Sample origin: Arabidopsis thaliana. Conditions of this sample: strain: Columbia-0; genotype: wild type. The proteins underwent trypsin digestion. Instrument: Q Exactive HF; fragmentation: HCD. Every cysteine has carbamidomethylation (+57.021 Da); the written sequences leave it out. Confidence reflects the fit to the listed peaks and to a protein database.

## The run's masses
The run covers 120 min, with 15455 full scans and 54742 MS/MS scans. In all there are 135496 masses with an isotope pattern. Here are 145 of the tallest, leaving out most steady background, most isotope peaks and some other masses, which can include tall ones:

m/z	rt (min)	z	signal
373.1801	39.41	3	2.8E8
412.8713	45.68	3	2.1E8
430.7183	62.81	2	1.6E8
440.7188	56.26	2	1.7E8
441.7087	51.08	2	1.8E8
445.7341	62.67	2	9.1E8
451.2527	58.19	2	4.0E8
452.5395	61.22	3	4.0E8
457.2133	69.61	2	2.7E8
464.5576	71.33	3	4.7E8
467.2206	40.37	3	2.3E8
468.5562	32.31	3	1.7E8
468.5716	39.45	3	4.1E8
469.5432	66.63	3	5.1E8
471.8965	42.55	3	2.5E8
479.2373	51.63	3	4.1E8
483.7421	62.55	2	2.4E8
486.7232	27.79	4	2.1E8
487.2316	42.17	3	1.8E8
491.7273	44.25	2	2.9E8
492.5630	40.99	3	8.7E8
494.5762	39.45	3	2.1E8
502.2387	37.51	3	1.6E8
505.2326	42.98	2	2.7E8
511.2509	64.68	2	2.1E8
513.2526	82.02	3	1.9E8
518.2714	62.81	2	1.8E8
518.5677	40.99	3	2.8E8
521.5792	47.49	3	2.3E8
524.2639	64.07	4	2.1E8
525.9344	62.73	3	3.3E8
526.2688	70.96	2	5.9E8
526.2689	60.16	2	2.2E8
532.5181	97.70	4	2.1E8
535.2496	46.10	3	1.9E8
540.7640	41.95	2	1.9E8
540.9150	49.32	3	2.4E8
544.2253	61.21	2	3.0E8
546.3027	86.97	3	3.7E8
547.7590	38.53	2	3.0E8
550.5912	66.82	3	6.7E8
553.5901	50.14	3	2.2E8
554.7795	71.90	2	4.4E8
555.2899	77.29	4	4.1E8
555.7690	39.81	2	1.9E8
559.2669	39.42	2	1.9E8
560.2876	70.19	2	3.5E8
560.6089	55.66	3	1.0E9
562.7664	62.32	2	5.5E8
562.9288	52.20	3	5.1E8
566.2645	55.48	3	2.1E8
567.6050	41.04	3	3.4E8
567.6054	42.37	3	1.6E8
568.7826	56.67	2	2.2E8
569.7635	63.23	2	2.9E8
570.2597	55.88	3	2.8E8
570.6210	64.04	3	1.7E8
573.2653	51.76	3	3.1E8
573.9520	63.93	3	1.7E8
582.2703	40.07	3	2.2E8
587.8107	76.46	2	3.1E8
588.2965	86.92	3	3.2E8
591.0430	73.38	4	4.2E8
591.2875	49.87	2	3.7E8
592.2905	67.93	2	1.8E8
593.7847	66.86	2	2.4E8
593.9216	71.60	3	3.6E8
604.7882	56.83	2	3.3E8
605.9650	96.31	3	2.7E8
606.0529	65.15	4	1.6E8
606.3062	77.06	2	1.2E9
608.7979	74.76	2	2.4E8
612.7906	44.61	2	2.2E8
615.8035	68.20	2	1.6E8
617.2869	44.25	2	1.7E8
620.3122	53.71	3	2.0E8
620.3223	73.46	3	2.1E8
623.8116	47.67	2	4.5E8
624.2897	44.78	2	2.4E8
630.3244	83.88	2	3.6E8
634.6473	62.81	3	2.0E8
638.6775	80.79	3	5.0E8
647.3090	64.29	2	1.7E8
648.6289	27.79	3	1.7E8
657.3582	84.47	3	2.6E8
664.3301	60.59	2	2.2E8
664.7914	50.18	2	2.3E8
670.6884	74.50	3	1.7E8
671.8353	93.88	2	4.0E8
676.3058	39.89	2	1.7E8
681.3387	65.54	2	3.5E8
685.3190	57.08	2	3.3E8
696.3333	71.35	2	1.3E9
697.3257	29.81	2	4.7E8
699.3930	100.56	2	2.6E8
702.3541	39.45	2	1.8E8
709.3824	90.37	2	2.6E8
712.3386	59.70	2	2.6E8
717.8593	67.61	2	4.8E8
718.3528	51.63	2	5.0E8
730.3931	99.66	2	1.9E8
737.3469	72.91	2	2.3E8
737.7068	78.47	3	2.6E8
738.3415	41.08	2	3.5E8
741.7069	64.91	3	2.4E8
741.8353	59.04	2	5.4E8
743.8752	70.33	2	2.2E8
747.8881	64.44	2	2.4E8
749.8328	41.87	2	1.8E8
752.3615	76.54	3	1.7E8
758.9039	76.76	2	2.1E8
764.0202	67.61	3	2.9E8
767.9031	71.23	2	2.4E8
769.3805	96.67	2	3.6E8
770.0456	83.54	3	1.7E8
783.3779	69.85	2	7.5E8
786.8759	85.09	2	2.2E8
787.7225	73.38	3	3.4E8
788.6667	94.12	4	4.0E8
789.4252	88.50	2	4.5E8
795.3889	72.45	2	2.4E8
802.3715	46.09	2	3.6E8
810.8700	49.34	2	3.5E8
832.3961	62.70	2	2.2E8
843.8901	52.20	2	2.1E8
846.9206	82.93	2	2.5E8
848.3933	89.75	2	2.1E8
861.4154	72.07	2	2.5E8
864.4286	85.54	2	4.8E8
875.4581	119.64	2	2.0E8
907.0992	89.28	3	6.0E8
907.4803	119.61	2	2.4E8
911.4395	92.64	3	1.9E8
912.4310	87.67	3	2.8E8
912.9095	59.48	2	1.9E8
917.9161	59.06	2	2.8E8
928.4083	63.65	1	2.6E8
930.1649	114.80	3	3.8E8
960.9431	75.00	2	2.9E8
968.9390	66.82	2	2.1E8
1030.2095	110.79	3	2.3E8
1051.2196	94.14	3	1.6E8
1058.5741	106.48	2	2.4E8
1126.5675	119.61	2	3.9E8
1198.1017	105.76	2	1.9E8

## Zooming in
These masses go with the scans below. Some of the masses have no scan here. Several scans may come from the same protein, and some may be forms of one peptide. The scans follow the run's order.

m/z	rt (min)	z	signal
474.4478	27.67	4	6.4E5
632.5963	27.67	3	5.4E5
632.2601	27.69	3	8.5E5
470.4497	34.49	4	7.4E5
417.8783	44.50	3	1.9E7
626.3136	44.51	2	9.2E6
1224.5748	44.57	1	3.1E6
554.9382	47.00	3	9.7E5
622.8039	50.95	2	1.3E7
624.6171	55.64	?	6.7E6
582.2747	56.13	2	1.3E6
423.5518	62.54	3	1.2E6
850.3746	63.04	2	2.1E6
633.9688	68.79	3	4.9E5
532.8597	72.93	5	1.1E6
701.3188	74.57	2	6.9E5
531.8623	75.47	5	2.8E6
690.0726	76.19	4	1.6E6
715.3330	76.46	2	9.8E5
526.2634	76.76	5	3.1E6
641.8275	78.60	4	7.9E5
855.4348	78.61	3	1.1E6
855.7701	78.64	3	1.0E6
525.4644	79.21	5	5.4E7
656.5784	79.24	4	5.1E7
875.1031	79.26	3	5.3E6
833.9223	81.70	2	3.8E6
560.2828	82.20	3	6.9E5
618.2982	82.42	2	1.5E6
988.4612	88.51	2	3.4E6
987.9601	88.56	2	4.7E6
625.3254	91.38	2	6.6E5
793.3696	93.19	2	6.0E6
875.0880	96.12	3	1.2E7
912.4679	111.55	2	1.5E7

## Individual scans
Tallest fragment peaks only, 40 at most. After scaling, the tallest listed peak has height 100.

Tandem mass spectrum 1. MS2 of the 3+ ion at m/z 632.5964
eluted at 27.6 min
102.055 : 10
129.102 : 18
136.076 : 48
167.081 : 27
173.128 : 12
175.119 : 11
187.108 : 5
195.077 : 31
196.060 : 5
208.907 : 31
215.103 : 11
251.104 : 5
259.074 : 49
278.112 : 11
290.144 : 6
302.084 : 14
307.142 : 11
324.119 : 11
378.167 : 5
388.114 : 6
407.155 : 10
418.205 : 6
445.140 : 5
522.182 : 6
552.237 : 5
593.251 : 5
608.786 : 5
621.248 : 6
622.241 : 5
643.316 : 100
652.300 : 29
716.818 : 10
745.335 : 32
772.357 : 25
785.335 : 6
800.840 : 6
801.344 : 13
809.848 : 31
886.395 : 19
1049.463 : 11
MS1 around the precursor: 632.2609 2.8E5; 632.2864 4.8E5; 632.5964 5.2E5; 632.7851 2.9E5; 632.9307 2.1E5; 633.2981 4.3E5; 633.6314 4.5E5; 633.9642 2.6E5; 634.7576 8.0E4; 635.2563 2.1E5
Sequence: EM[Oxidation]EGESLEENRHMCK at M+1
Match probability: 0.99
From: Pentatricopeptide repeat-containing protein At1g15480, mitochondrial (At1g15480, Q9XI21)
Peak labels:
ion	m/z
y2 +CK	307.142
y8++	552.237
y9++ +L	608.786
y10++ +S	652.300
y11++ +E	716.818
y12++ +G	745.335
y13++ +E	809.848
y1-H2O	129.102
y13-H2O++	800.840
y13-NH3++	801.344
b2-H2O	259.074
b3-H2O	388.114
b4-H2O	445.140
a1	102.055

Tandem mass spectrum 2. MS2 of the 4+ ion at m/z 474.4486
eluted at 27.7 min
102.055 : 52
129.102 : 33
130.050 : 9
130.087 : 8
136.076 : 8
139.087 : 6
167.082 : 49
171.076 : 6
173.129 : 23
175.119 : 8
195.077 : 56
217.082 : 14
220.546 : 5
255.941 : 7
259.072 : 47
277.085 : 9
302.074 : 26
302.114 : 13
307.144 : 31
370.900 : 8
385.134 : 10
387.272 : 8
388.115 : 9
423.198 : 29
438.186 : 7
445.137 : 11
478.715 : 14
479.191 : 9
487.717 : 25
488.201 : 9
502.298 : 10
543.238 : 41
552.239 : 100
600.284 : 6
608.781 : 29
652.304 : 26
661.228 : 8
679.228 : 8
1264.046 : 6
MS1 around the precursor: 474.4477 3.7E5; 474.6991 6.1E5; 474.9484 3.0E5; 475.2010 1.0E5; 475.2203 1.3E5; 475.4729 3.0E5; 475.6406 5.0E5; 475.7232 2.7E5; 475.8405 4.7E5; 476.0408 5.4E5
Sequence: EM[Oxidation]EGESLEENRHMCK
Match probability: 0.99
From: Pentatricopeptide repeat-containing protein At1g15480, mitochondrial (At1g15480, Q9XI21)
Peak labels:
ion	m/z
y2 +CK	307.144
y3 +M	438.186
y6++ +NRH	423.198
y7++ +E	487.717
y8++ +E	552.239
y9++ +L	608.781
y10++ +S	652.304
b2 +EM[Oxidation]	277.085
b6	679.228
y1-H2O	129.102
y1-NH3	130.087
y7-H2O++	478.715
y8-H2O++	543.238
b2-H2O	259.072
b3-H2O	388.115
b4-H2O	445.137
a1	102.055
internal ES	217.082

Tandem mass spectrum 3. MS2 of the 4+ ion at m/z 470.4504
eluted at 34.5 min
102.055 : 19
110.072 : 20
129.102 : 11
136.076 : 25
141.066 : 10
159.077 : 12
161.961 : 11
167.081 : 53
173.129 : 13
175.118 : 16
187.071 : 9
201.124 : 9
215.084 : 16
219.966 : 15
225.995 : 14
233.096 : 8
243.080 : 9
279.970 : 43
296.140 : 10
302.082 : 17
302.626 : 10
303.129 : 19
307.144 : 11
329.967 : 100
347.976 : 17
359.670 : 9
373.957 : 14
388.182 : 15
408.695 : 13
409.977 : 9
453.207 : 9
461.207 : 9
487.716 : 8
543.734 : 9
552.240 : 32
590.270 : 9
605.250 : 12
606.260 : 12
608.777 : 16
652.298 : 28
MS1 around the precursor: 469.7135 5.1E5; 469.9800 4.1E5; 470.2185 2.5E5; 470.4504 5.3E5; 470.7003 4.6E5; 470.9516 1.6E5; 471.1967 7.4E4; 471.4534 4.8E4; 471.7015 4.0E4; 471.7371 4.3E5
Against scan 2, the neutral mass is about 15.99 Da lighter. Recurring here: scan 2's y2, y7++, y8++, y9++ and y10++.
Sequence: EMEGESLEENRHMCK
Match probability: 0.90
From: Pentatricopeptide repeat-containing protein At1g15480, mitochondrial (At1g15480, Q9XI21)
Peak labels:
ion	m/z
y2 +CK	307.144
y7++	487.716
y8++ +E	552.240
y9++ +L	608.777
y10++ +S	652.298
y1-H2O	129.102
b2-H2O	243.080
a1	102.055
a2	233.096
H immonium	110.072

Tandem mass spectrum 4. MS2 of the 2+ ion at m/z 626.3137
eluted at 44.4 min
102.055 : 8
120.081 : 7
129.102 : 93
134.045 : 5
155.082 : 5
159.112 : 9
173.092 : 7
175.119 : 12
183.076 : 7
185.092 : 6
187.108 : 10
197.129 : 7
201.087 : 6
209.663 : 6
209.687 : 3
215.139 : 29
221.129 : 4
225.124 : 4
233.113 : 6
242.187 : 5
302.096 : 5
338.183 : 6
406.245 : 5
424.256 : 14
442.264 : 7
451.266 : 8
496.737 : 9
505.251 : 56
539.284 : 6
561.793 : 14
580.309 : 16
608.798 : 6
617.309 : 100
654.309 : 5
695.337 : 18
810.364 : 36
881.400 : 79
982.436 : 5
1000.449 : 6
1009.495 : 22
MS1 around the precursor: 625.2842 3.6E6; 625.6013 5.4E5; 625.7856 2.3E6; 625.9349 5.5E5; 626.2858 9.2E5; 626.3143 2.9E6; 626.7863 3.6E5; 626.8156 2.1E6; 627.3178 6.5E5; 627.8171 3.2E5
Sequence: ELKADDELYR
Match probability: 0.99
From: Peroxisomal membrane protein 11E (PEX11E, Q84JW1)
Peak labels:
ion	m/z
y1 +R	175.119
y2 +Y	338.183
y3 +L	451.266
y4 +E	580.309
y5 +D	695.337
y6 +D	810.364
y7 +A	881.400
y8 +K	1009.495
y8++	505.251
y9++ +L	561.793
b4	442.264
y8-NH3++	496.737
b2-H2O	225.124
b4-H2O	424.256
b5-H2O	539.284
b6-H2O	654.309
a1	102.055
a2	215.139
prec-H2O++	617.309
internal LK	242.187
internal ADD	302.096

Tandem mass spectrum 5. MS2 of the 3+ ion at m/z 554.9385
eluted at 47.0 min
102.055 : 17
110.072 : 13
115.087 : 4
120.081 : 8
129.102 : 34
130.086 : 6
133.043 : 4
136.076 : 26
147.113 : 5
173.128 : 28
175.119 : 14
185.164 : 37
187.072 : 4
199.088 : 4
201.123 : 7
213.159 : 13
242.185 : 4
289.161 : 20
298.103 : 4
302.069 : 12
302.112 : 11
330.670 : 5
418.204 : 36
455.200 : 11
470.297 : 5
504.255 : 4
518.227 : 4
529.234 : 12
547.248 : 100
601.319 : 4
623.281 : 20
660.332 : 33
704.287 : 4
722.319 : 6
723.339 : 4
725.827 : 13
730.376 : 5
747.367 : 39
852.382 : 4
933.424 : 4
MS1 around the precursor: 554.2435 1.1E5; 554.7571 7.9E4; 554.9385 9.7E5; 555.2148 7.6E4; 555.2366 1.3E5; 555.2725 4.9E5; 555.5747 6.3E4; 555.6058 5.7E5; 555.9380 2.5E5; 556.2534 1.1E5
Sequence: VLKEMEGESLEENR
Match probability: 0.99
From: Pentatricopeptide repeat-containing protein At1g15480, mitochondrial (At1g15480, Q9XI21)
Peak labels:
ion	m/z
y1 +R	175.119
y2 +N	289.161
y3 +E	418.204
y4 +E	547.248
y5 +L	660.332
y5++	330.670
y6 +S	747.367
y8 +GE	933.424
y12++	725.827
b2 +VL	213.159
b4 +KE	470.297
b6 +ME	730.376
y4-H2O	529.234
a2	185.164
internal SL-CO	173.128
internal EG	187.072
internal SL	201.123
internal LK	242.185
internal KEME	518.227
E immonium	102.055

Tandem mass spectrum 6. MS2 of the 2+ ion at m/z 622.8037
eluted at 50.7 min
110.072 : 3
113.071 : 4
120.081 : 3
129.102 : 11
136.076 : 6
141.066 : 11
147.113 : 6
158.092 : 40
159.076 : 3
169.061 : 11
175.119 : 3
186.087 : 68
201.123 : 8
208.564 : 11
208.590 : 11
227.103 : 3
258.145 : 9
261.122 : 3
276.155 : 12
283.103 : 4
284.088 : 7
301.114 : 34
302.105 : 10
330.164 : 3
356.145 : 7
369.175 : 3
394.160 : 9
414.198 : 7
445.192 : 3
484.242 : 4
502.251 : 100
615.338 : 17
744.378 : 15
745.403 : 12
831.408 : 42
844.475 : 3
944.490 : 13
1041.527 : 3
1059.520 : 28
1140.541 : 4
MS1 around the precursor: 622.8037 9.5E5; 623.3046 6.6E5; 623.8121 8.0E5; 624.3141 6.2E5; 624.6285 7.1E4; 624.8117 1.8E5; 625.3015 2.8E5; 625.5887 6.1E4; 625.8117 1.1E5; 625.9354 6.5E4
Sequence: NADLSEIPEEK
Match probability: 0.99
From: tRNA (guanine(37)-N(1))-methyltransferase 1 (At3g56120, Q93YU6)
Peak labels:
ion	m/z
y1 +K	147.113
y2 +E	276.155
y4 +PE	502.251
y5 +I	615.338
y6 +E	744.378
y7 +S	831.408
y8 +L	944.490
y9 +D	1059.520
b2 +NA	186.087
b3 +D	301.114
b4 +L	414.198
y1-H2O	129.102
y2-H2O	258.145
y4-H2O	484.242
b2-NH3	169.061
b3-H2O	283.103
b3-NH3	284.088
a2	158.092
internal LS	201.123
internal PE	227.103
internal LSE	330.164
internal PEE	356.145
internal DLSE	445.192

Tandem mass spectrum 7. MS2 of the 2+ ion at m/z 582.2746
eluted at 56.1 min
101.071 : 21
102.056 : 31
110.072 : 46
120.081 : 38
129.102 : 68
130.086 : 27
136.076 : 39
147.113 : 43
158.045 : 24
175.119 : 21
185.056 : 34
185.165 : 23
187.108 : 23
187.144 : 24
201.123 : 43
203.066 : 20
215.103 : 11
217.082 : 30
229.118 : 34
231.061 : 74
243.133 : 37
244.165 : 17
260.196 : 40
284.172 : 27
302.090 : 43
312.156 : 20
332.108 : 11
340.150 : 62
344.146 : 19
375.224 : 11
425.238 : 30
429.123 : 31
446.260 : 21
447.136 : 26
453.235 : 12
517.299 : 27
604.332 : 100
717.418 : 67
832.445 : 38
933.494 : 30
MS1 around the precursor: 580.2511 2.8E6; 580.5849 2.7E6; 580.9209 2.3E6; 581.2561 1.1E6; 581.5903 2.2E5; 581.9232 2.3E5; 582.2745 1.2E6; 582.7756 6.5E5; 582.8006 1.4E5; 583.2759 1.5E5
Sequence: N[Deamidated]DTDLSAADLK
Match probability: 0.98
From: Pyruvate, phosphate dikinase 1, chloroplastic (PPDK, O23404)
Peak labels:
ion	m/z
y1 +K	147.113
y2 +L	260.196
y3 +D	375.224
y4 +A	446.260
y5 +A	517.299
y6 +S	604.332
y7 +L	717.418
y8 +D	832.445
y9 +T	933.494
b2 +N[Deamidated]D	231.061
b3 +T	332.108
b4 +D	447.136
y1-H2O	129.102
y1-NH3	130.086
b4-H2O	429.123
a2	203.066
internal LS	201.123
internal DT	217.082
internal DL	229.118

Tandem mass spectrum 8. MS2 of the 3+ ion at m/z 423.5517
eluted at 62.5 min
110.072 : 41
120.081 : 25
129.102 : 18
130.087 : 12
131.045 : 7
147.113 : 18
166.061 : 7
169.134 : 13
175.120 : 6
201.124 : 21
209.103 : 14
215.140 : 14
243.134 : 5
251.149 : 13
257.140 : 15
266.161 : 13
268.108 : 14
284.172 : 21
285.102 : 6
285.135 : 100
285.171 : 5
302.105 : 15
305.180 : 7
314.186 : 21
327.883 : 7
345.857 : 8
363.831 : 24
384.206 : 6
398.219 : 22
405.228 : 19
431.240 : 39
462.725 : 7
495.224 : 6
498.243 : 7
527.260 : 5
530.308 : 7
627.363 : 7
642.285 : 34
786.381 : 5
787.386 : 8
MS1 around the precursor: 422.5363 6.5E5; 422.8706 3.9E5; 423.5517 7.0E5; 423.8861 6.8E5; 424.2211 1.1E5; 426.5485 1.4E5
Sequence: FHIEDPVFHK
Match probability: 0.99
From: tRNA (guanine(37)-N(1))-methyltransferase 1 (At3g56120, Q93YU6)
Peak labels:
ion	m/z
y1 +K	147.113
y2 +H	284.172
y3 +F	431.240
y4 +V	530.308
y5 +P	627.363
y5++	314.186
b2 +FH	285.135
b3 +I	398.219
b4 +E	527.260
b5 +D	642.285
y1-H2O	129.102
y1-NH3	130.087
y2-H2O	266.161
a2	257.140
internal IE-CO	215.140
internal IE	243.134
internal HI	251.149
internal VFH	384.206
H immonium	110.072
F immonium	120.081

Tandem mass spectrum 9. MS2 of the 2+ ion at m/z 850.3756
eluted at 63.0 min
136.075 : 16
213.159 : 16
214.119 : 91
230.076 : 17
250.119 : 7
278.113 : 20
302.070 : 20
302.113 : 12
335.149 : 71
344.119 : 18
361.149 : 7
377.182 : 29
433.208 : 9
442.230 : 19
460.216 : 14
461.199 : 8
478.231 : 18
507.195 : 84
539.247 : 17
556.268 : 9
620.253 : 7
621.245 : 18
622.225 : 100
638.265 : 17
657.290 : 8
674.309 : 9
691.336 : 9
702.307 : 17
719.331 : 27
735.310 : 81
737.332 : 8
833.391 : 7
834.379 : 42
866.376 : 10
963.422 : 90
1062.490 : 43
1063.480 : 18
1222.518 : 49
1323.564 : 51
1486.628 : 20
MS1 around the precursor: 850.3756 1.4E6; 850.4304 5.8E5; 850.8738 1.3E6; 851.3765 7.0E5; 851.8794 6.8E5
Sequence: VNYTCVEVIN[Deamidated]GDCR
Match probability: 0.99
From: Septum site-determining protein minD homolog, chloroplastic (MIND1, Q9MBA2)
Peak labels:
ion	m/z
y2 +CR	335.149
y4 +GD	507.195
y5 +N[Deamidated]	622.225
y6 +I	735.310
y7 +V	834.379
y8 +E	963.422
y9 +V	1062.490
y10 +C	1222.518
y11 +T	1323.564
y12 +Y	1486.628
b2 +VN	214.119
b3 +Y	377.182
b4 +T	478.231
b5 +C	638.265
b6 +V	737.332
b7 +E	866.376
b4-H2O	460.216
b4-NH3	461.199
b5-H2O	620.253
internal VI	213.159
internal NY-CO	250.119
internal NY	278.113
Y immonium	136.075

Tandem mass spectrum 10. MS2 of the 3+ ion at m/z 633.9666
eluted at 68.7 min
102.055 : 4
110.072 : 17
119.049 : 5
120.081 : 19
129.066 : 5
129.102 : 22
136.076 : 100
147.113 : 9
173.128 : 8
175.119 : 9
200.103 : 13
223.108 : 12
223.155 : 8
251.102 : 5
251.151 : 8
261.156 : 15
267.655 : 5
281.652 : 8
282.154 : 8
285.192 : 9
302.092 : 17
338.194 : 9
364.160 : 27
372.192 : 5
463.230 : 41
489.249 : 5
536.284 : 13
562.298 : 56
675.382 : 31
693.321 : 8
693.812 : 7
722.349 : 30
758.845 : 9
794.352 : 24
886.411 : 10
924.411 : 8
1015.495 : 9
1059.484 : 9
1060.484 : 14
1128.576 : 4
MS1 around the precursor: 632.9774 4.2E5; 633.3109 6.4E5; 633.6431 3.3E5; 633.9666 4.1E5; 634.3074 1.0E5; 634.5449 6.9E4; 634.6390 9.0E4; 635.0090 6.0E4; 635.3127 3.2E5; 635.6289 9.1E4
Sequence: AGAIAMFGEKYDENEVR
Match probability: 0.90
From: Alanine--tRNA ligase, chloroplastic/mitochondrial (EMB86, Q9FFC7)
Peak labels:
ion	m/z
y1 +R	175.119
y7	924.411
y11++	693.321
y12++ +M	758.845
y13++ +A	794.352
y15++ +AI	886.411
b2 +AG	129.066
b3 +A	200.103
E immonium	102.055
F immonium	120.081
Y immonium	136.076

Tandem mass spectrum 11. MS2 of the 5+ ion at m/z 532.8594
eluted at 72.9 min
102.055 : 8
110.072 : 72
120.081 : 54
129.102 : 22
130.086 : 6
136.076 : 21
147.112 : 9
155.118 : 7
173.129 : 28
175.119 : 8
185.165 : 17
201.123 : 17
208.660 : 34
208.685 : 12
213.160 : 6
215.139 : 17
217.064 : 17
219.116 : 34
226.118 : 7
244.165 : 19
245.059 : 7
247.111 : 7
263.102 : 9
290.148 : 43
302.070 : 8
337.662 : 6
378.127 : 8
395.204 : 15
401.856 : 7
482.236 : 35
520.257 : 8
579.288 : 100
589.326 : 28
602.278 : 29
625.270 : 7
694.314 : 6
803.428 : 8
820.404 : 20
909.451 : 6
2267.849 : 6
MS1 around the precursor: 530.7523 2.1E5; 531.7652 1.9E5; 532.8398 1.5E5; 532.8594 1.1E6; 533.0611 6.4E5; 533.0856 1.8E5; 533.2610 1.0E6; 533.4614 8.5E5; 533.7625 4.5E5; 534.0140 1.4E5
Sequence: M[Oxidation]VEPQHLDQLLHPQFHDPSGYR
Match probability: 0.90
From: Pyruvate, phosphate dikinase 1, chloroplastic (PPDK, O23404)
Peak labels:
ion	m/z
y1 +R	175.119
y3 +GY	395.204
y4 +S	482.236
y5 +P	579.288
y5++	290.148
y6 +D	694.314
y10++	602.278
y10+++	401.856
b2 +M[Oxidation]V	247.111
a2	219.116
internal PQ	226.118
internal PQFHD	625.270
E immonium	102.055
H immonium	110.072
F immonium	120.081
Y immonium	136.076

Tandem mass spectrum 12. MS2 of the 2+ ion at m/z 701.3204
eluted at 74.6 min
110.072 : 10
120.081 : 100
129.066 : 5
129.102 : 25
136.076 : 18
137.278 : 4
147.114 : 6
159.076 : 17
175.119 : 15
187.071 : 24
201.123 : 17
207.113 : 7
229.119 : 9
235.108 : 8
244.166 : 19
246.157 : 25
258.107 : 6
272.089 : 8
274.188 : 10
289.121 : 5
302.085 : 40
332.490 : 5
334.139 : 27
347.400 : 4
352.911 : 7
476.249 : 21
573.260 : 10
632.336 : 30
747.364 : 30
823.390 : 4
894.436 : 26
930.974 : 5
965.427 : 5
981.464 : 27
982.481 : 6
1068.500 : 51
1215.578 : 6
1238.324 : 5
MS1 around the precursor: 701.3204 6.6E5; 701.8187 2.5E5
Sequence: DAFSSFN[Deamidated]GVTEAR
Match probability: 0.99
From: Small ribosomal subunit protein uS19m (RPS19, P39697)
Peak labels:
ion	m/z
y1 +R	175.119
y2 +A	246.157
y4 +TE	476.249
y6 +GV	632.336
y7 +N[Deamidated]	747.364
y8 +F	894.436
y9 +S	981.464
y10 +S	1068.500
y11 +F	1215.578
b2 +DA	187.071
b3 +F	334.139
a2	159.076
internal VT	201.123
internal FS-CO	207.113
internal FS	235.108
F immonium	120.081

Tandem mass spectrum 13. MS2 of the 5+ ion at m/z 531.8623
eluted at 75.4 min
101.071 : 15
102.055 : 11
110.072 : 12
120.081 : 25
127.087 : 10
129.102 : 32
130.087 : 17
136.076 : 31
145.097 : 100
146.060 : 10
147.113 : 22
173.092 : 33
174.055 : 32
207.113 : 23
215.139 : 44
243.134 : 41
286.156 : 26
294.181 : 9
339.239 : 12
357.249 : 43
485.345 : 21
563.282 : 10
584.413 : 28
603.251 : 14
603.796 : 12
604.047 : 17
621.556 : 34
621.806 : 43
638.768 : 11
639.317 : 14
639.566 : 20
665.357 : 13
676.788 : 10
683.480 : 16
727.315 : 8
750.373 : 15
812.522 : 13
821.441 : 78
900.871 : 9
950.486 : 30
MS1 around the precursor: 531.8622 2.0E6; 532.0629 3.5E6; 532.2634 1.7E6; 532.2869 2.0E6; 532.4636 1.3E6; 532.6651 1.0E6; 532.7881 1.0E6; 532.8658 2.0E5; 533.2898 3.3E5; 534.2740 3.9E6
Sequence: TAAYGHFGRDDADFTW[Dioxidation]EVVKPLK
Match probability: 0.30
From: S-adenosylmethionine synthase 4 (METK4, Q9LUT2), if the peptide is right
Peak labels:
ion	m/z
y1 +K	147.113
y3 +PL	357.249
y4 +K	485.345
y5 +V	584.413
y6 +V	683.480
y7 +E	812.522
y19+++	750.373
b2 +TA	173.092
y1-H2O	129.102
y1-NH3	130.087
y3-H2O	339.239
a2	145.097
E immonium	102.055
H immonium	110.072
F immonium	120.081
Y immonium	136.076

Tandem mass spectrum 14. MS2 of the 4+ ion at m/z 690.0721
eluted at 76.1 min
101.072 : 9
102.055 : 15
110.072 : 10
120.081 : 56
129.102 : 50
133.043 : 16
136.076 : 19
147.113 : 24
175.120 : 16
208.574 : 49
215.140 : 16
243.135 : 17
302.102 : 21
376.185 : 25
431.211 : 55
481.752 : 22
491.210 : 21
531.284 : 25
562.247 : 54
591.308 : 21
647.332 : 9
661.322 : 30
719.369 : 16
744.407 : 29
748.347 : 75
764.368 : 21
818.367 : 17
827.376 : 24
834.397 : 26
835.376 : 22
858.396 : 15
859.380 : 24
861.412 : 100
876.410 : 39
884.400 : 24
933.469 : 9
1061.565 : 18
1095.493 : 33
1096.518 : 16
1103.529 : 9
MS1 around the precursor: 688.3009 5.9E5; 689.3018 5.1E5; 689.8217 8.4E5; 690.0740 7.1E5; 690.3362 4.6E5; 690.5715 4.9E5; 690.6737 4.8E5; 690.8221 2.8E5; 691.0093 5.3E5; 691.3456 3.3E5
Sequence: KFFSHLMAVSTCEDNLQSVADNDK at M+1
Match probability: 0.99
From: tRNA (guanine(37)-N(1))-methyltransferase 1 (At3g56120, Q93YU6)
Peak labels:
ion	m/z
y1 +K	147.113
y3 +ND	376.185
y4 +D	491.210
y5 +A	562.247
y6 +V	661.322
y7 +S	748.347
y8 +Q	876.410
y10 +NL	1103.529
b5	647.332
b8++ +LMA	481.752
b9 +V	1061.565
b9++	531.284
b14++	827.376
b15++ +N	884.400
y1-H2O	129.102
y8-H2O	858.396
y8-NH3	859.380
b14-H2O++	818.367
Q immonium	101.072
E immonium	102.055
H immonium	110.072
F immonium	120.081
C(cam) immonium	133.043

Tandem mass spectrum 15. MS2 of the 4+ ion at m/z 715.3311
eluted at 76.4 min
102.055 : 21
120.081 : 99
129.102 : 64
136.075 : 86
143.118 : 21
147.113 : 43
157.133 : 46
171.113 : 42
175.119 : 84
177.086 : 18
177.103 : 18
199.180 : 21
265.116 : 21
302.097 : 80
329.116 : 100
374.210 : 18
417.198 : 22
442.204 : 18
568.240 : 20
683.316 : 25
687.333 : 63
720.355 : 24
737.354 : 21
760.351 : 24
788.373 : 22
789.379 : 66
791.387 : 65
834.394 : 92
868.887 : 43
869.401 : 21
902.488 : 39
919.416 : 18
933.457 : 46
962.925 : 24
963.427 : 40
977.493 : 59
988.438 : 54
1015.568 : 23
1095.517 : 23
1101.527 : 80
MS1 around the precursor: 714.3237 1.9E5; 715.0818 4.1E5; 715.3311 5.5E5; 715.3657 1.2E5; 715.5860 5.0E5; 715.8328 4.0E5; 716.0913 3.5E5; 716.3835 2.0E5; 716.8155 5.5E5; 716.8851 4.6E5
Sequence: FFSHLMAVSTCEDNLQSVADNDKTK at M+1
Match probability: 0.90
From: tRNA (guanine(37)-N(1))-methyltransferase 1 (At3g56120, Q93YU6)
Peak labels:
ion	m/z
y1 +K	147.113
y6	720.355
y7 +A	791.387
y9 +SV	977.493
y15++	868.887
y16++ +T	919.416
y17++ +S	962.925
b7	834.394
b8 +V	933.457
y1-H2O	129.102
E immonium	102.055
F immonium	120.081
y17++ iso1	963.427

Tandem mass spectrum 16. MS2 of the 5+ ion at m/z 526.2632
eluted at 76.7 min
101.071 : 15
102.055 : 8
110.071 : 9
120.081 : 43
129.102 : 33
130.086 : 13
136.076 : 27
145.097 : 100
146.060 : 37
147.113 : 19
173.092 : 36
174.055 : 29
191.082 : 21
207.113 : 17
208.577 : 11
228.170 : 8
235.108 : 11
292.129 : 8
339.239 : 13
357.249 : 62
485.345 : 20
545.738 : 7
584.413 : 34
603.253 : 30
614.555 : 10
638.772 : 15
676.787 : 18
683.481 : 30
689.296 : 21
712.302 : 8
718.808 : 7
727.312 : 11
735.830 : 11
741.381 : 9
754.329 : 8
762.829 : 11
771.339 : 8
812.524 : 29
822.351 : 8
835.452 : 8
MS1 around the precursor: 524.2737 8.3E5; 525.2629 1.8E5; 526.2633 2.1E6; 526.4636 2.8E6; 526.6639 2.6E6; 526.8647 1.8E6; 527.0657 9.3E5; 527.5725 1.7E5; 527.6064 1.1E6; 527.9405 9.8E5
Sequence: TAAYGHFGRDDADFTW[Trp->Kynurenin]EVVKPLK
Match probability: 0.40
From: S-adenosylmethionine synthase 4 (METK4, Q9LUT2), if the peptide is right
Peak labels:
ion	m/z
y1 +K	147.113
y3 +PL	357.249
y4 +K	485.345
y5 +V	584.413
y6 +V	683.481
y7 +E	812.524
b2 +TA	173.092
b13++	689.296
b14++ +F	762.829
y1-H2O	129.102
y1-NH3	130.086
y3-H2O	339.239
a2	145.097
internal AY-CO	207.113
internal VK	228.170
internal AY	235.108
internal TW[Trp->Kynurenin]	292.129
E immonium	102.055
H immonium	110.071
F immonium	120.081
Y immonium	136.076

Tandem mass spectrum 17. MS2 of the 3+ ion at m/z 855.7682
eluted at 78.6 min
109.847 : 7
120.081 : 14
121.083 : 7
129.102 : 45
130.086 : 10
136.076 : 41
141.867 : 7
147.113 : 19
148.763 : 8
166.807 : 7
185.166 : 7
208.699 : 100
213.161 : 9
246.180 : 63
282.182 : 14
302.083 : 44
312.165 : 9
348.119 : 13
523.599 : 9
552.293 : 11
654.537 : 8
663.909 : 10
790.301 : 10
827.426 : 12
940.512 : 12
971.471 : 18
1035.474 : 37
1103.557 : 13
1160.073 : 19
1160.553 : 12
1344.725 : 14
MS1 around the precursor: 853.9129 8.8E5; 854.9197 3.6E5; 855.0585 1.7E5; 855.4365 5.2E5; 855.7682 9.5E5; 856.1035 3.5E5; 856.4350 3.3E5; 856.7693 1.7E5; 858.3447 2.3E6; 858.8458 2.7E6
Sequence: GREEILELYLQGKPM[Oxidation]SEDVDVK at M+1
Match probability: 0.90
From: hypothetical protein (AT9943_LOCUS22042, A0A7G2FK42)
Peak labels:
ion	m/z
y1 +K	147.113
y2 +V	246.180
y9	1035.474
b7	827.426
b8 +L	940.512
b9 +Y	1103.557
b9++	552.293
b11 +LQ	1344.725
b20++	1160.073
y1-H2O	129.102
y1-NH3	130.086
y9-CH4SO	971.471
Y immonium	136.076

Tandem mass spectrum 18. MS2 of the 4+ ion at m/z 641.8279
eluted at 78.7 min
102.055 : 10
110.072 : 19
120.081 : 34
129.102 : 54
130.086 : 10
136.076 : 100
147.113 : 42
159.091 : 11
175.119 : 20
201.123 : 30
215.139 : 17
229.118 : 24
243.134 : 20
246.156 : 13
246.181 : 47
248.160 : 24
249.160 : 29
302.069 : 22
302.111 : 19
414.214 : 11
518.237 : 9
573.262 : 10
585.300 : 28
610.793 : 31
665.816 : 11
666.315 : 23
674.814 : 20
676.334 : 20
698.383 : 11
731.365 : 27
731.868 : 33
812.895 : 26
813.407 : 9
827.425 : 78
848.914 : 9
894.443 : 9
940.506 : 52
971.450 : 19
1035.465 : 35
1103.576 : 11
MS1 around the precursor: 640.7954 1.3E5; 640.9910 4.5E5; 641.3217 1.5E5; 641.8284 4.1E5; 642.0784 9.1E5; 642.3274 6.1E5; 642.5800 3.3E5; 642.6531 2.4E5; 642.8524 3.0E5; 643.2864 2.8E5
Sequence: GREEILELYLQGKPM[Oxidation]SEDVDVK
Match probability: 0.90
From: hypothetical protein (AT9943_LOCUS22042, A0A7G2FK42)
Peak labels:
ion	m/z
y1 +K	147.113
y2 +V	246.181
y9	1035.465
y9++	518.237
y11++ +GK	610.793
y13++ +LQ	731.365
y14++ +Y	812.895
b5	585.300
b6 +L	698.383
b7 +E	827.425
b7++	414.214
b8 +L	940.506
b9 +Y	1103.576
y1-H2O	129.102
y1-NH3	130.086
y12-H2O++	665.816
y12-NH3++	666.315
internal EI-CO	215.139
internal EI	243.134
E immonium	102.055
Y immonium	136.076
y13++ iso1	731.868

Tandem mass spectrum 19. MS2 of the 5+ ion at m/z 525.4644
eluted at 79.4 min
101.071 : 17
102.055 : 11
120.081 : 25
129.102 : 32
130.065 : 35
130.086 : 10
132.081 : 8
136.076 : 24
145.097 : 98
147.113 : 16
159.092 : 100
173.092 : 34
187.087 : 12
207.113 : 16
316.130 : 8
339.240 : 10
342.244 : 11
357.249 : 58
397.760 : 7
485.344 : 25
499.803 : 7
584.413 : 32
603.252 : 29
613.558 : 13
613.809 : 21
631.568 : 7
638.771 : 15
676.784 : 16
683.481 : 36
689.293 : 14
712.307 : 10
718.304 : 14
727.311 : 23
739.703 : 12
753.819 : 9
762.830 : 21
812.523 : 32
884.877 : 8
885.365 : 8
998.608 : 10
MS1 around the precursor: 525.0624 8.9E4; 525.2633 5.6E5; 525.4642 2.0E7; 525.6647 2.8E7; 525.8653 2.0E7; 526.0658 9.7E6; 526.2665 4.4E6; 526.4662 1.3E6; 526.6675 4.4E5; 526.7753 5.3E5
Sequence: TAAYGHFGRDDADFTWEVVKPLK
Match probability: 0.99
From: S-adenosylmethionine synthase 4 (METK4, Q9LUT2)
Peak labels:
ion	m/z
y1 +K	147.113
y3 +PL	357.249
y4 +K	485.344
y5 +V	584.413
y6 +V	683.481
y6++	342.244
y7 +E	812.523
y8 +W	998.608
y8++	499.803
y19+++	739.703
b2 +TA	173.092
b13++	689.293
b14++ +F	762.830
y1-H2O	129.102
y1-NH3	130.086
y3-H2O	339.240
y7-H2O++	397.760
b14-H2O++	753.819
a2	145.097
internal WE	316.130
E immonium	102.055
F immonium	120.081
Y immonium	136.076
W immonium	159.092

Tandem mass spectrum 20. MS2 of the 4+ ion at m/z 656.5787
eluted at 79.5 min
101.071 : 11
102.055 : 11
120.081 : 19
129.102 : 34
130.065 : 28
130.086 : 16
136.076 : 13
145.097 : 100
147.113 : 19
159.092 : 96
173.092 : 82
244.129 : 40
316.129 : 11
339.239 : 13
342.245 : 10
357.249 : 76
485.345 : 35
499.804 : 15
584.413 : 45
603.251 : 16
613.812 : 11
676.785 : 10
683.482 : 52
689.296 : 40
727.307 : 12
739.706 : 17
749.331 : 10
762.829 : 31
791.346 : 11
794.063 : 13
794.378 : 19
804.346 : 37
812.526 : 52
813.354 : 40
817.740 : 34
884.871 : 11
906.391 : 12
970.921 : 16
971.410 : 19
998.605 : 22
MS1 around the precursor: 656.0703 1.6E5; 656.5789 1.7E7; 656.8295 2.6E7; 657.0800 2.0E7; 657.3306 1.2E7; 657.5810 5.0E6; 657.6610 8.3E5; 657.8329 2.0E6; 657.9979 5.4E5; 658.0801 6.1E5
The same neutral mass as scan 19, at another charge and at about the same time. The peaks in common include that scan's y4, y5, y6, y6++, y7, y8, y8++ and y19+++.
Sequence: TAAYGHFGRDDADFTWEVVKPLK
Match probability: 0.99
From: S-adenosylmethionine synthase 4 (METK4, Q9LUT2)
Peak labels:
ion	m/z
y1 +K	147.113
y3 +PL	357.249
y4 +K	485.345
y5 +V	584.413
y6 +V	683.482
y6++	342.245
y7 +E	812.526
y8 +W	998.605
y8++	499.804
y19+++	739.706
y20+++ +Y	794.063
y21+++ +A	817.740
b2 +TA	173.092
b3 +A	244.129
b13++	689.296
b14++ +F	762.829
b15++ +T	813.354
b16++ +W	906.391
b17++ +E	970.921
y1-H2O	129.102
y1-NH3	130.086
y3-H2O	339.239
b15-H2O++	804.346
a2	145.097
internal WE	316.129
E immonium	102.055
F immonium	120.081
Y immonium	136.076
W immonium	159.092

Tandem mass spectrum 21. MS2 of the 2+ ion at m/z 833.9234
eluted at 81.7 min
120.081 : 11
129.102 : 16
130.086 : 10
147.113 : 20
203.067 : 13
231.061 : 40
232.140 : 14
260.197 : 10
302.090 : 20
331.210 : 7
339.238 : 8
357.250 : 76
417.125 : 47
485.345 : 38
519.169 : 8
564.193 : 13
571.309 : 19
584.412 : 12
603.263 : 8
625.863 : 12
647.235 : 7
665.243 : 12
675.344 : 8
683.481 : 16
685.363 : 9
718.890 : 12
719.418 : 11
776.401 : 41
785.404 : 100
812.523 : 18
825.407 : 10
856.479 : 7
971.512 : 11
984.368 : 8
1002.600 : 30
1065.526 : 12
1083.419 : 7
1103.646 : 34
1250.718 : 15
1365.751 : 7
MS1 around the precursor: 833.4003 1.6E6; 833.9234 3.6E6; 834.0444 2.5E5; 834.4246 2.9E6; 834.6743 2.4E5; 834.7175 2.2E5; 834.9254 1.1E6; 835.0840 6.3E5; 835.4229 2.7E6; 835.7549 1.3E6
Against scan 19, the neutral mass is about 956.45 Da lighter. Shared peaks include scan 19's y1, y3, y4, y5, y6 and y7.
Sequence: DDADFTW[Trp->Kynurenin]EVVKPLK
Match probability: 0.90
From: S-adenosylmethionine synthase 4 (METK4, Q9LUT2)
Peak labels:
ion	m/z
y1 +K	147.113
y2 +L	260.197
y3 +P	357.250
y4 +K	485.345
y5 +V	584.412
y6 +V	683.481
y7 +E	812.523
y8 +W[Trp->Kynurenin]	1002.600
y9 +T	1103.646
y10 +F	1250.718
y10++	625.863
y11 +D	1365.751
y12++ +A	718.890
y13++ +D	776.401
b2 +DD	231.061
b4 +AD	417.125
b5 +F	564.193
b6 +T	665.243
b9 +W[Trp->Kynurenin]EV	1083.419
y1-H2O	129.102
y1-NH3	130.086
y3-H2O	339.238
b6-H2O	647.235
a2	203.067
prec-NH3++	825.407
F immonium	120.081

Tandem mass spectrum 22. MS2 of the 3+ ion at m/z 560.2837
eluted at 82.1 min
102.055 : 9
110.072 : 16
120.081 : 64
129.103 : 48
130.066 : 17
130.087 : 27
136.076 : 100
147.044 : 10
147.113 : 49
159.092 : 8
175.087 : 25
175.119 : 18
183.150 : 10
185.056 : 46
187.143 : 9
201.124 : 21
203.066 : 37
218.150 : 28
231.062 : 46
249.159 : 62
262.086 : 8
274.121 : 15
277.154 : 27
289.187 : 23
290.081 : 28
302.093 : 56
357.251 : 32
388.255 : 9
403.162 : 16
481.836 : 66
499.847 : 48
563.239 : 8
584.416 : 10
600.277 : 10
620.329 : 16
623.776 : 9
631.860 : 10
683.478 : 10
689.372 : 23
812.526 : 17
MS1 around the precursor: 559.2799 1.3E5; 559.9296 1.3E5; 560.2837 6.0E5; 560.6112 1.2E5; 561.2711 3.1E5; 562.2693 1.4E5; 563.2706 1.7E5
Compared with scan 21, this peptide measures about 12.00 Da heavier. Recurring here: that scan's b2, y1, y3, y5, y6 and y7. Shifted by that mass, divided by the ion's charge: that scan's y10++ to 631.860.
Sequence: DDADFTW[Oxidation]EVVKPLK
Match probability: 0.70
From: S-adenosylmethionine synthase 4 (METK4, Q9LUT2), if the peptide is right
Peak labels:
ion	m/z
y1 +K	147.113
y3 +PL	357.251
y5 +VK	584.416
y6 +V	683.478
y7 +E	812.526
y10++ +FTW[Oxidation]	631.860
y11++ +D	689.372
b2 +DD	231.062
b3 +A	302.093
y1-H2O	129.103
y1-NH3	130.087
a2	203.066
E immonium	102.055
F immonium	120.081
W immonium	159.092

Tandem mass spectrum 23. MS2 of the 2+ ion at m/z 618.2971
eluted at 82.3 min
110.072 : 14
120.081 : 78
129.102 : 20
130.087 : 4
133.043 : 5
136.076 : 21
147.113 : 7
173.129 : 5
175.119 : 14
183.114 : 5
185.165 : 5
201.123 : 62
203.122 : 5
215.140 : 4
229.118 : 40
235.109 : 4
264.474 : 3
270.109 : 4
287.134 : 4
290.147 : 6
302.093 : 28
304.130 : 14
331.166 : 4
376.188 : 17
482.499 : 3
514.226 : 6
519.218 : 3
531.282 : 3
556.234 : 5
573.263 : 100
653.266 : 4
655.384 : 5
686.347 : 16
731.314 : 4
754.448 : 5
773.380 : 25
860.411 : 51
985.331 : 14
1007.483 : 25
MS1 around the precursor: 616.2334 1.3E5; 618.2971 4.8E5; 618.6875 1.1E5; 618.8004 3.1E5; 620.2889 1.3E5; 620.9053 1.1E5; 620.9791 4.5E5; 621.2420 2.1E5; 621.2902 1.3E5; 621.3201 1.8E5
Sequence: DLFSSLPGEDR
Match probability: 0.99
From: AT-hook motif nuclear-localized protein 4 (AHL4, Q9FHM5)
Peak labels:
ion	m/z
y1 +R	175.119
y2 +D	290.147
y5 +PGE	573.263
y5++	287.134
y6 +L	686.347
y7 +S	773.380
y8 +S	860.411
y9 +F	1007.483
b2 +DL	229.118
b3 +F	376.188
y5-NH3	556.234
a2	201.123
internal FS	235.109
F immonium	120.081

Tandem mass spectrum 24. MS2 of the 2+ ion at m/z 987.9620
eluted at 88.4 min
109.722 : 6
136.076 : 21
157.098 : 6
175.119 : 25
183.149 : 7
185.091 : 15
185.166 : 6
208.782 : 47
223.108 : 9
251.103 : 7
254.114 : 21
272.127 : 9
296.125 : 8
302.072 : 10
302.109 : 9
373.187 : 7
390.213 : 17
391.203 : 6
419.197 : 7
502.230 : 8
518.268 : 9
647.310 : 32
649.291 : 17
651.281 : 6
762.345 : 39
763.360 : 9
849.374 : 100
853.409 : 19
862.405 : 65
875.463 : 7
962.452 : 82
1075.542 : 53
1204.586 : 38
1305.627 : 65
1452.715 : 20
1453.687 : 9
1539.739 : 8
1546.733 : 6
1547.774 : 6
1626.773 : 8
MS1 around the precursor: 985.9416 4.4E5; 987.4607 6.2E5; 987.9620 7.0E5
Sequence: YSPSSFTELLSDEQTNR at M+1
Match probability: 0.99
From: Chromosome transmission fidelity protein 18 homolog (CTF18, F4I5S3)
Peak labels:
ion	m/z
y1 +R	175.119
y3 +TN	390.213
y4 +Q	518.268
y5 +E	647.310
y6 +D	762.345
y7 +S	849.374
y8 +L	962.452
y9 +L	1075.542
y10 +E	1204.586
y11 +T	1305.627
y12 +F	1452.715
y13 +S	1539.739
y14 +S	1626.773
y15++ +P	862.405
b2 +YS	251.103
y3-NH3	373.187
y15-H2O++	853.409
b6-H2O	651.281
a2	223.108
internal SP-CO	157.098
internal SP	185.091
internal SPS-H2O	254.114
internal SPS	272.127
internal PSSF	419.197
Y immonium	136.076

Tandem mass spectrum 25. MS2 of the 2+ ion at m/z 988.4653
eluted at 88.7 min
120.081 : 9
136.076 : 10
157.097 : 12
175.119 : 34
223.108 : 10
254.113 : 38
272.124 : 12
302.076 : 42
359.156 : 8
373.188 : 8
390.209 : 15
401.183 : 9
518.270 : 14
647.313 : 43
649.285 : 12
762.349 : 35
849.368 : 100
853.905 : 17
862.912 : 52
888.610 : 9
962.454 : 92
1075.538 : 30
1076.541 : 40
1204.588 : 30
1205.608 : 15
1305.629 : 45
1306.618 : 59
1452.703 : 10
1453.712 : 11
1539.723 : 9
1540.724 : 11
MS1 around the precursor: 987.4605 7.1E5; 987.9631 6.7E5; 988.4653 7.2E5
Sequence: YSPSSFTELLSDEQTNR at M+2
Match probability: 0.99
From: Chromosome transmission fidelity protein 18 homolog (CTF18, F4I5S3)
Peak labels:
ion	m/z
y1 +R	175.119
y3 +TN	390.209
y4 +Q	518.270
y5 +E	647.313
y6 +D	762.349
y7 +S	849.368
y8 +L	962.454
y9 +L	1075.538
y10 +E	1204.588
y11 +T	1305.629
y12 +F	1452.703
y13 +S	1539.723
y3-NH3	373.188
y15-NH3++	853.905
a2	223.108
internal SPS-H2O	254.113
internal SPS	272.124
internal EQT	359.156
internal PSSFTE	649.285
F immonium	120.081
Y immonium	136.076
y9 iso1	1076.541
y12 iso1	1453.712
y13 iso1	1540.724

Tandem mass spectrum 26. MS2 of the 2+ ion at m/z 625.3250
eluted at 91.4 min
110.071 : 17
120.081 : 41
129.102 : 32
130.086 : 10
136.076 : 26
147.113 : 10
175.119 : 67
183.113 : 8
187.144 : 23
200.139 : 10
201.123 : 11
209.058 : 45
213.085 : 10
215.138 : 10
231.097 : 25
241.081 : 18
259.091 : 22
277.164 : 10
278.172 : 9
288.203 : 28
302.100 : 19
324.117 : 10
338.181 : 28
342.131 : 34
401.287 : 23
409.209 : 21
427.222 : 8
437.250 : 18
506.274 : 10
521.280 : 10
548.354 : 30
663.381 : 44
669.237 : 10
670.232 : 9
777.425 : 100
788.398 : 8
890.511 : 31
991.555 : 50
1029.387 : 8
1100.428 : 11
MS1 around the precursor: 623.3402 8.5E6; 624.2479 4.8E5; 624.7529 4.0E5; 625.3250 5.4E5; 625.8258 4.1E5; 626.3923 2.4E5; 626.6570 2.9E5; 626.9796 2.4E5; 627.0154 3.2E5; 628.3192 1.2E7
Sequence: EETLNDFLLR
Match probability: 0.99
From: Uncharacterized protein AT4g27450 (F27G19.50, Q9SZS0)
Peak labels:
ion	m/z
y1 +R	175.119
y2 +L	288.203
y3 +L	401.287
y4 +F	548.354
y5 +D	663.381
y6 +N	777.425
y7 +L	890.511
y8 +T	991.555
b2 +EE	259.091
b2-H2O	241.081
b3-H2O	342.131
a2	231.097
internal TL-CO	187.144
internal TL	215.138
F immonium	120.081

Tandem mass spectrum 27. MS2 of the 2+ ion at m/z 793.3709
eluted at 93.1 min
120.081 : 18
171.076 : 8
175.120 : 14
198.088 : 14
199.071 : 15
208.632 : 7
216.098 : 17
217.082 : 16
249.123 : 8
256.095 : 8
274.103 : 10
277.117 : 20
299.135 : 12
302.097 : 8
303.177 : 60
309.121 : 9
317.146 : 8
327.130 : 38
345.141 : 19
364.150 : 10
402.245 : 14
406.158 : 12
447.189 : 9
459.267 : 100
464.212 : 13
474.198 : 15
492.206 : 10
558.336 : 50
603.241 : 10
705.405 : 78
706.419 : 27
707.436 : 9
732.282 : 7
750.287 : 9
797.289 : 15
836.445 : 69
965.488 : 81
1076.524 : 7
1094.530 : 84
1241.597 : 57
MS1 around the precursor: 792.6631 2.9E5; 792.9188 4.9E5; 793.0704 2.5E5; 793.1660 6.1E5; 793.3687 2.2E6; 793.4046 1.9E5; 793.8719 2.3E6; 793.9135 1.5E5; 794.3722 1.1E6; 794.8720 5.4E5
Sequence: AGSEFEEMFVGVGAR
Match probability: 0.99
From: hypothetical protein (AT9943_LOCUS22042, A0A7G2FK42)
Peak labels:
ion	m/z
y1 +R	175.120
y3 +GA	303.177
y4 +V	402.245
y5 +G	459.267
y6 +V	558.336
y7 +F	705.405
y8 +M	836.445
y9 +E	965.488
y10 +E	1094.530
y11 +F	1241.597
b3 +AGS	216.098
b4 +E	345.141
b5 +F	492.206
b7 +EE	750.287
y10-H2O	1076.524
b3-H2O	198.088
b4-H2O	327.130
b5-H2O	474.198
b6-H2O	603.241
b7-H2O	732.282
a4	317.146
a5	464.212
internal SE-H2O	199.071
internal SE	217.082
internal EF-CO	249.123
internal GSE-H2O	256.095
internal GSE	274.103
internal EF	277.117
internal SEF	364.150
internal EFE	406.158
F immonium	120.081

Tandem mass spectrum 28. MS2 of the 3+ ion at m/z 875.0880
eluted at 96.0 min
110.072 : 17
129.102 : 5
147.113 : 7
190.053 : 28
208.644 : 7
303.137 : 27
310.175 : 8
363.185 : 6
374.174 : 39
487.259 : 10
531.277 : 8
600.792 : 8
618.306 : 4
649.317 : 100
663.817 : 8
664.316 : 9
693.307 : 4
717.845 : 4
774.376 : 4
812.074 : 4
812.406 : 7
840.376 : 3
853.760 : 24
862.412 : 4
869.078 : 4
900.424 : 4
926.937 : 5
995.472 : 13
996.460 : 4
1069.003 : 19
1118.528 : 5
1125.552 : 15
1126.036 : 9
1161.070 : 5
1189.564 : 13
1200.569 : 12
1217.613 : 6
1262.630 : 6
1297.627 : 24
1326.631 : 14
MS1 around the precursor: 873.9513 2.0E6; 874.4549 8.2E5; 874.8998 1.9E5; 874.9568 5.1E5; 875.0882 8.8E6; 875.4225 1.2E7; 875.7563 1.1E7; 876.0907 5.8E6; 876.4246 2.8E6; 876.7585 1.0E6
Sequence: [Acetyl]-M[Oxidation]LAIFHEAFAHPPEELNSPASEK
Match probability: 0.99
From: Uncharacterized protein AT4g27450 (F27G19.50, Q9SZS0)
Peak labels:
ion	m/z
y1 +K	147.113
y3 +SE	363.185
y5 +PA	531.277
y6 +S	618.306
y11	1200.569
y11++	600.792
y12 +P	1297.627
y12++	649.317
y13++ +H	717.845
y16++ +AFA	862.412
y17++ +E	926.937
y18++ +H	995.472
y19++ +F	1069.003
y20++ +I	1125.552
y21++ +A	1161.070
y21+++	774.376
y22++ +L	1217.613
y22+++	812.074
b1 +[Acetyl]-M[Oxidation]	190.053
b2 +L	303.137
b3 +A	374.174
b4 +I	487.259
b7 +FHE	900.424
b9 +AF	1118.528
b10 +A	1189.564
b11 +H	1326.631
b11++	663.817
y1-H2O	129.102
b3-CH4SO	310.175
b11-CH4SO	1262.630
prec-CH4SO+++	853.760
prec-H2O+++	869.078
H immonium	110.072
b11++ iso1	664.316
y22+++ iso1	812.406

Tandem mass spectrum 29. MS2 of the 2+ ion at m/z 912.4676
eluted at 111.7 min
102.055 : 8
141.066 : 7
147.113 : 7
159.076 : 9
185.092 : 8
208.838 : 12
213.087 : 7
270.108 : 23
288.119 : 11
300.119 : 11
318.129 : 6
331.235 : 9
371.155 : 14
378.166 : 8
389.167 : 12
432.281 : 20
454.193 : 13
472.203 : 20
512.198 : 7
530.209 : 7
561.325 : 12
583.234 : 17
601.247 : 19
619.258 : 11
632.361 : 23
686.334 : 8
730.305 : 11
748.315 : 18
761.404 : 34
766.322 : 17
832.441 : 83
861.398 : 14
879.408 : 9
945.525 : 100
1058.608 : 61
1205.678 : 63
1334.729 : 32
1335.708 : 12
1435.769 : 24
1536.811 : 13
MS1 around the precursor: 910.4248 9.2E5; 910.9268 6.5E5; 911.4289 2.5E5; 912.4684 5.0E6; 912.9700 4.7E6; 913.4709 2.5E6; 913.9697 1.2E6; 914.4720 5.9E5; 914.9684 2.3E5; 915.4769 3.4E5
Sequence: ASETTEFIIAEAETALK
Match probability: 0.99
From: tRNA (guanine(37)-N(1))-methyltransferase 1 (At3g56120, Q93YU6)
Peak labels:
ion	m/z
y1 +K	147.113
y3 +AL	331.235
y4 +T	432.281
y5 +E	561.325
y6 +A	632.361
y7 +E	761.404
y8 +A	832.441
y9 +I	945.525
y10 +I	1058.608
y11 +F	1205.678
y12 +E	1334.729
y13 +T	1435.769
y14 +T	1536.811
b2 +AS	159.076
b3 +E	288.119
b4 +T	389.167
b6 +TE	619.258
b7 +F	766.322
b8 +I	879.408
b2-H2O	141.066
b3-H2O	270.108
b4-H2O	371.155
b5-H2O	472.203
b6-H2O	601.247
b7-H2O	748.315
b8-H2O	861.398
internal SET-H2O	300.119
internal SET	318.129
internal TEF	378.166
E immonium	102.055

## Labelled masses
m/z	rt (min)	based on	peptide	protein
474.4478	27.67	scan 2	EM[Oxidation]EGESLEENRHMCK	At1g15480
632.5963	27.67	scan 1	EM[Oxidation]EGESLEENRHMCK at M+1	At1g15480
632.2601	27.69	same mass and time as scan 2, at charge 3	EM[Oxidation]EGESLEENRHMCK	At1g15480
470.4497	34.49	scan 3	EMEGESLEENRHMCK	At1g15480
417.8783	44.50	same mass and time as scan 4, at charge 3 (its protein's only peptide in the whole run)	ELKADDELYR	PEX11E (rests on one peptide)
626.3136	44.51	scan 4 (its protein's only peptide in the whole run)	ELKADDELYR	PEX11E (rests on one peptide)
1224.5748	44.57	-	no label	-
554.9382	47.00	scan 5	VLKEMEGESLEENR	At1g15480
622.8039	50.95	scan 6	NADLSEIPEEK	At3g56120
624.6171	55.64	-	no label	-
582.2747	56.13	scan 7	N[Deamidated]DTDLSAADLK	PPDK
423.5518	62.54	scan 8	FHIEDPVFHK	At3g56120
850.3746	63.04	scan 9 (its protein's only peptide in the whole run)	VNYTCVEVIN[Deamidated]GDCR	MIND1 (rests on one peptide)
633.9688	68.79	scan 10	AGAIAMFGEKYDENEVR	EMB86
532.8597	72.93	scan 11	M[Oxidation]VEPQHLDQLLHPQFHDPSGYR	PPDK
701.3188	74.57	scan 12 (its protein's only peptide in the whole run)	DAFSSFN[Deamidated]GVTEAR	RPS19 (rests on one peptide)
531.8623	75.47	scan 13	TAAYGHFGRDDADFTW[Dioxidation]EVVKPLK (only a guess)	METK4, if the peptide is right
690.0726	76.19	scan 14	KFFSHLMAVSTCEDNLQSVADNDK at M+1	At3g56120
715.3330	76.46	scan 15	FFSHLMAVSTCEDNLQSVADNDKTK at M+1	At3g56120
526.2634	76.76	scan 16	TAAYGHFGRDDADFTW[Trp->Kynurenin]EVVKPLK (only a guess)	METK4, if the peptide is right
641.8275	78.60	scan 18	GREEILELYLQGKPM[Oxidation]SEDVDVK	hypothetical protein (A0A7G2FK42)
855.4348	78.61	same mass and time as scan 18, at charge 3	GREEILELYLQGKPM[Oxidation]SEDVDVK	hypothetical protein (A0A7G2FK42)
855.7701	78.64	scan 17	GREEILELYLQGKPM[Oxidation]SEDVDVK at M+1	hypothetical protein (A0A7G2FK42)
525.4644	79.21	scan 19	TAAYGHFGRDDADFTWEVVKPLK	METK4
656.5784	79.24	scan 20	TAAYGHFGRDDADFTWEVVKPLK	METK4
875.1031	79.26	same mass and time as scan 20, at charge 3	TAAYGHFGRDDADFTWEVVKPLK	METK4
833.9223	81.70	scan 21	DDADFTW[Trp->Kynurenin]EVVKPLK	METK4
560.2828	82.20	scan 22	DDADFTW[Oxidation]EVVKPLK (uncertain)	METK4, if the peptide is right
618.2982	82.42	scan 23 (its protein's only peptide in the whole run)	DLFSSLPGEDR	AHL4 (rests on one peptide)
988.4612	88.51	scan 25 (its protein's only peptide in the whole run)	YSPSSFTELLSDEQTNR at M+2	CTF18 (rests on one peptide)
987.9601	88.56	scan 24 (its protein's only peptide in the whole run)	YSPSSFTELLSDEQTNR at M+1	CTF18 (rests on one peptide)
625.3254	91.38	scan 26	EETLNDFLLR	F27G19.50
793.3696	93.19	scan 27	AGSEFEEMFVGVGAR	hypothetical protein (A0A7G2FK42)
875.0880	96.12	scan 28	[Acetyl]-M[Oxidation]LAIFHEAFAHPPEELNSPASEK	F27G19.50
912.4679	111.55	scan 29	ASETTEFIIAEAETALK	At3g56120

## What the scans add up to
- Scans 1, 2, 3 and 5: 2 peptides of Pentatricopeptide repeat-containing protein At1g15480, mitochondrial (At1g15480, Q9XI21). These scans cover residues 353-370 of its 594 residues.
- Scans 6, 8, 14, 15 and 29: 5 peptides of tRNA (guanine(37)-N(1))-methyltransferase 1 (At3g56120, Q93YU6). These scans cover residues 63-73, 276-301 and 416-442 of its 468 residues.
- Scans 7 and 11: 2 peptides of Pyruvate, phosphate dikinase 1, chloroplastic (PPDK, O23404). These scans cover residues 258-268 and 457-478 of its 963 residues.
- Scans 17, 18 and 27: 2 peptides of hypothetical protein (AT9943_LOCUS22042, A0A7G2FK42). These scans cover residues 804-818 and 909-930 of its 1183 residues.
- Scans 19, 20 and 21: 2 peptides of S-adenosylmethionine synthase 4 (METK4, Q9LUT2). These scans cover residues 365-387 of its 393 residues. Scans 13, 16 and 22 may belong here too.
- Scans 26 and 28: 2 peptides of Uncharacterized protein AT4g27450 (F27G19.50, Q9SZS0). These scans cover residues 1-23 and 32-41 of its 266 residues.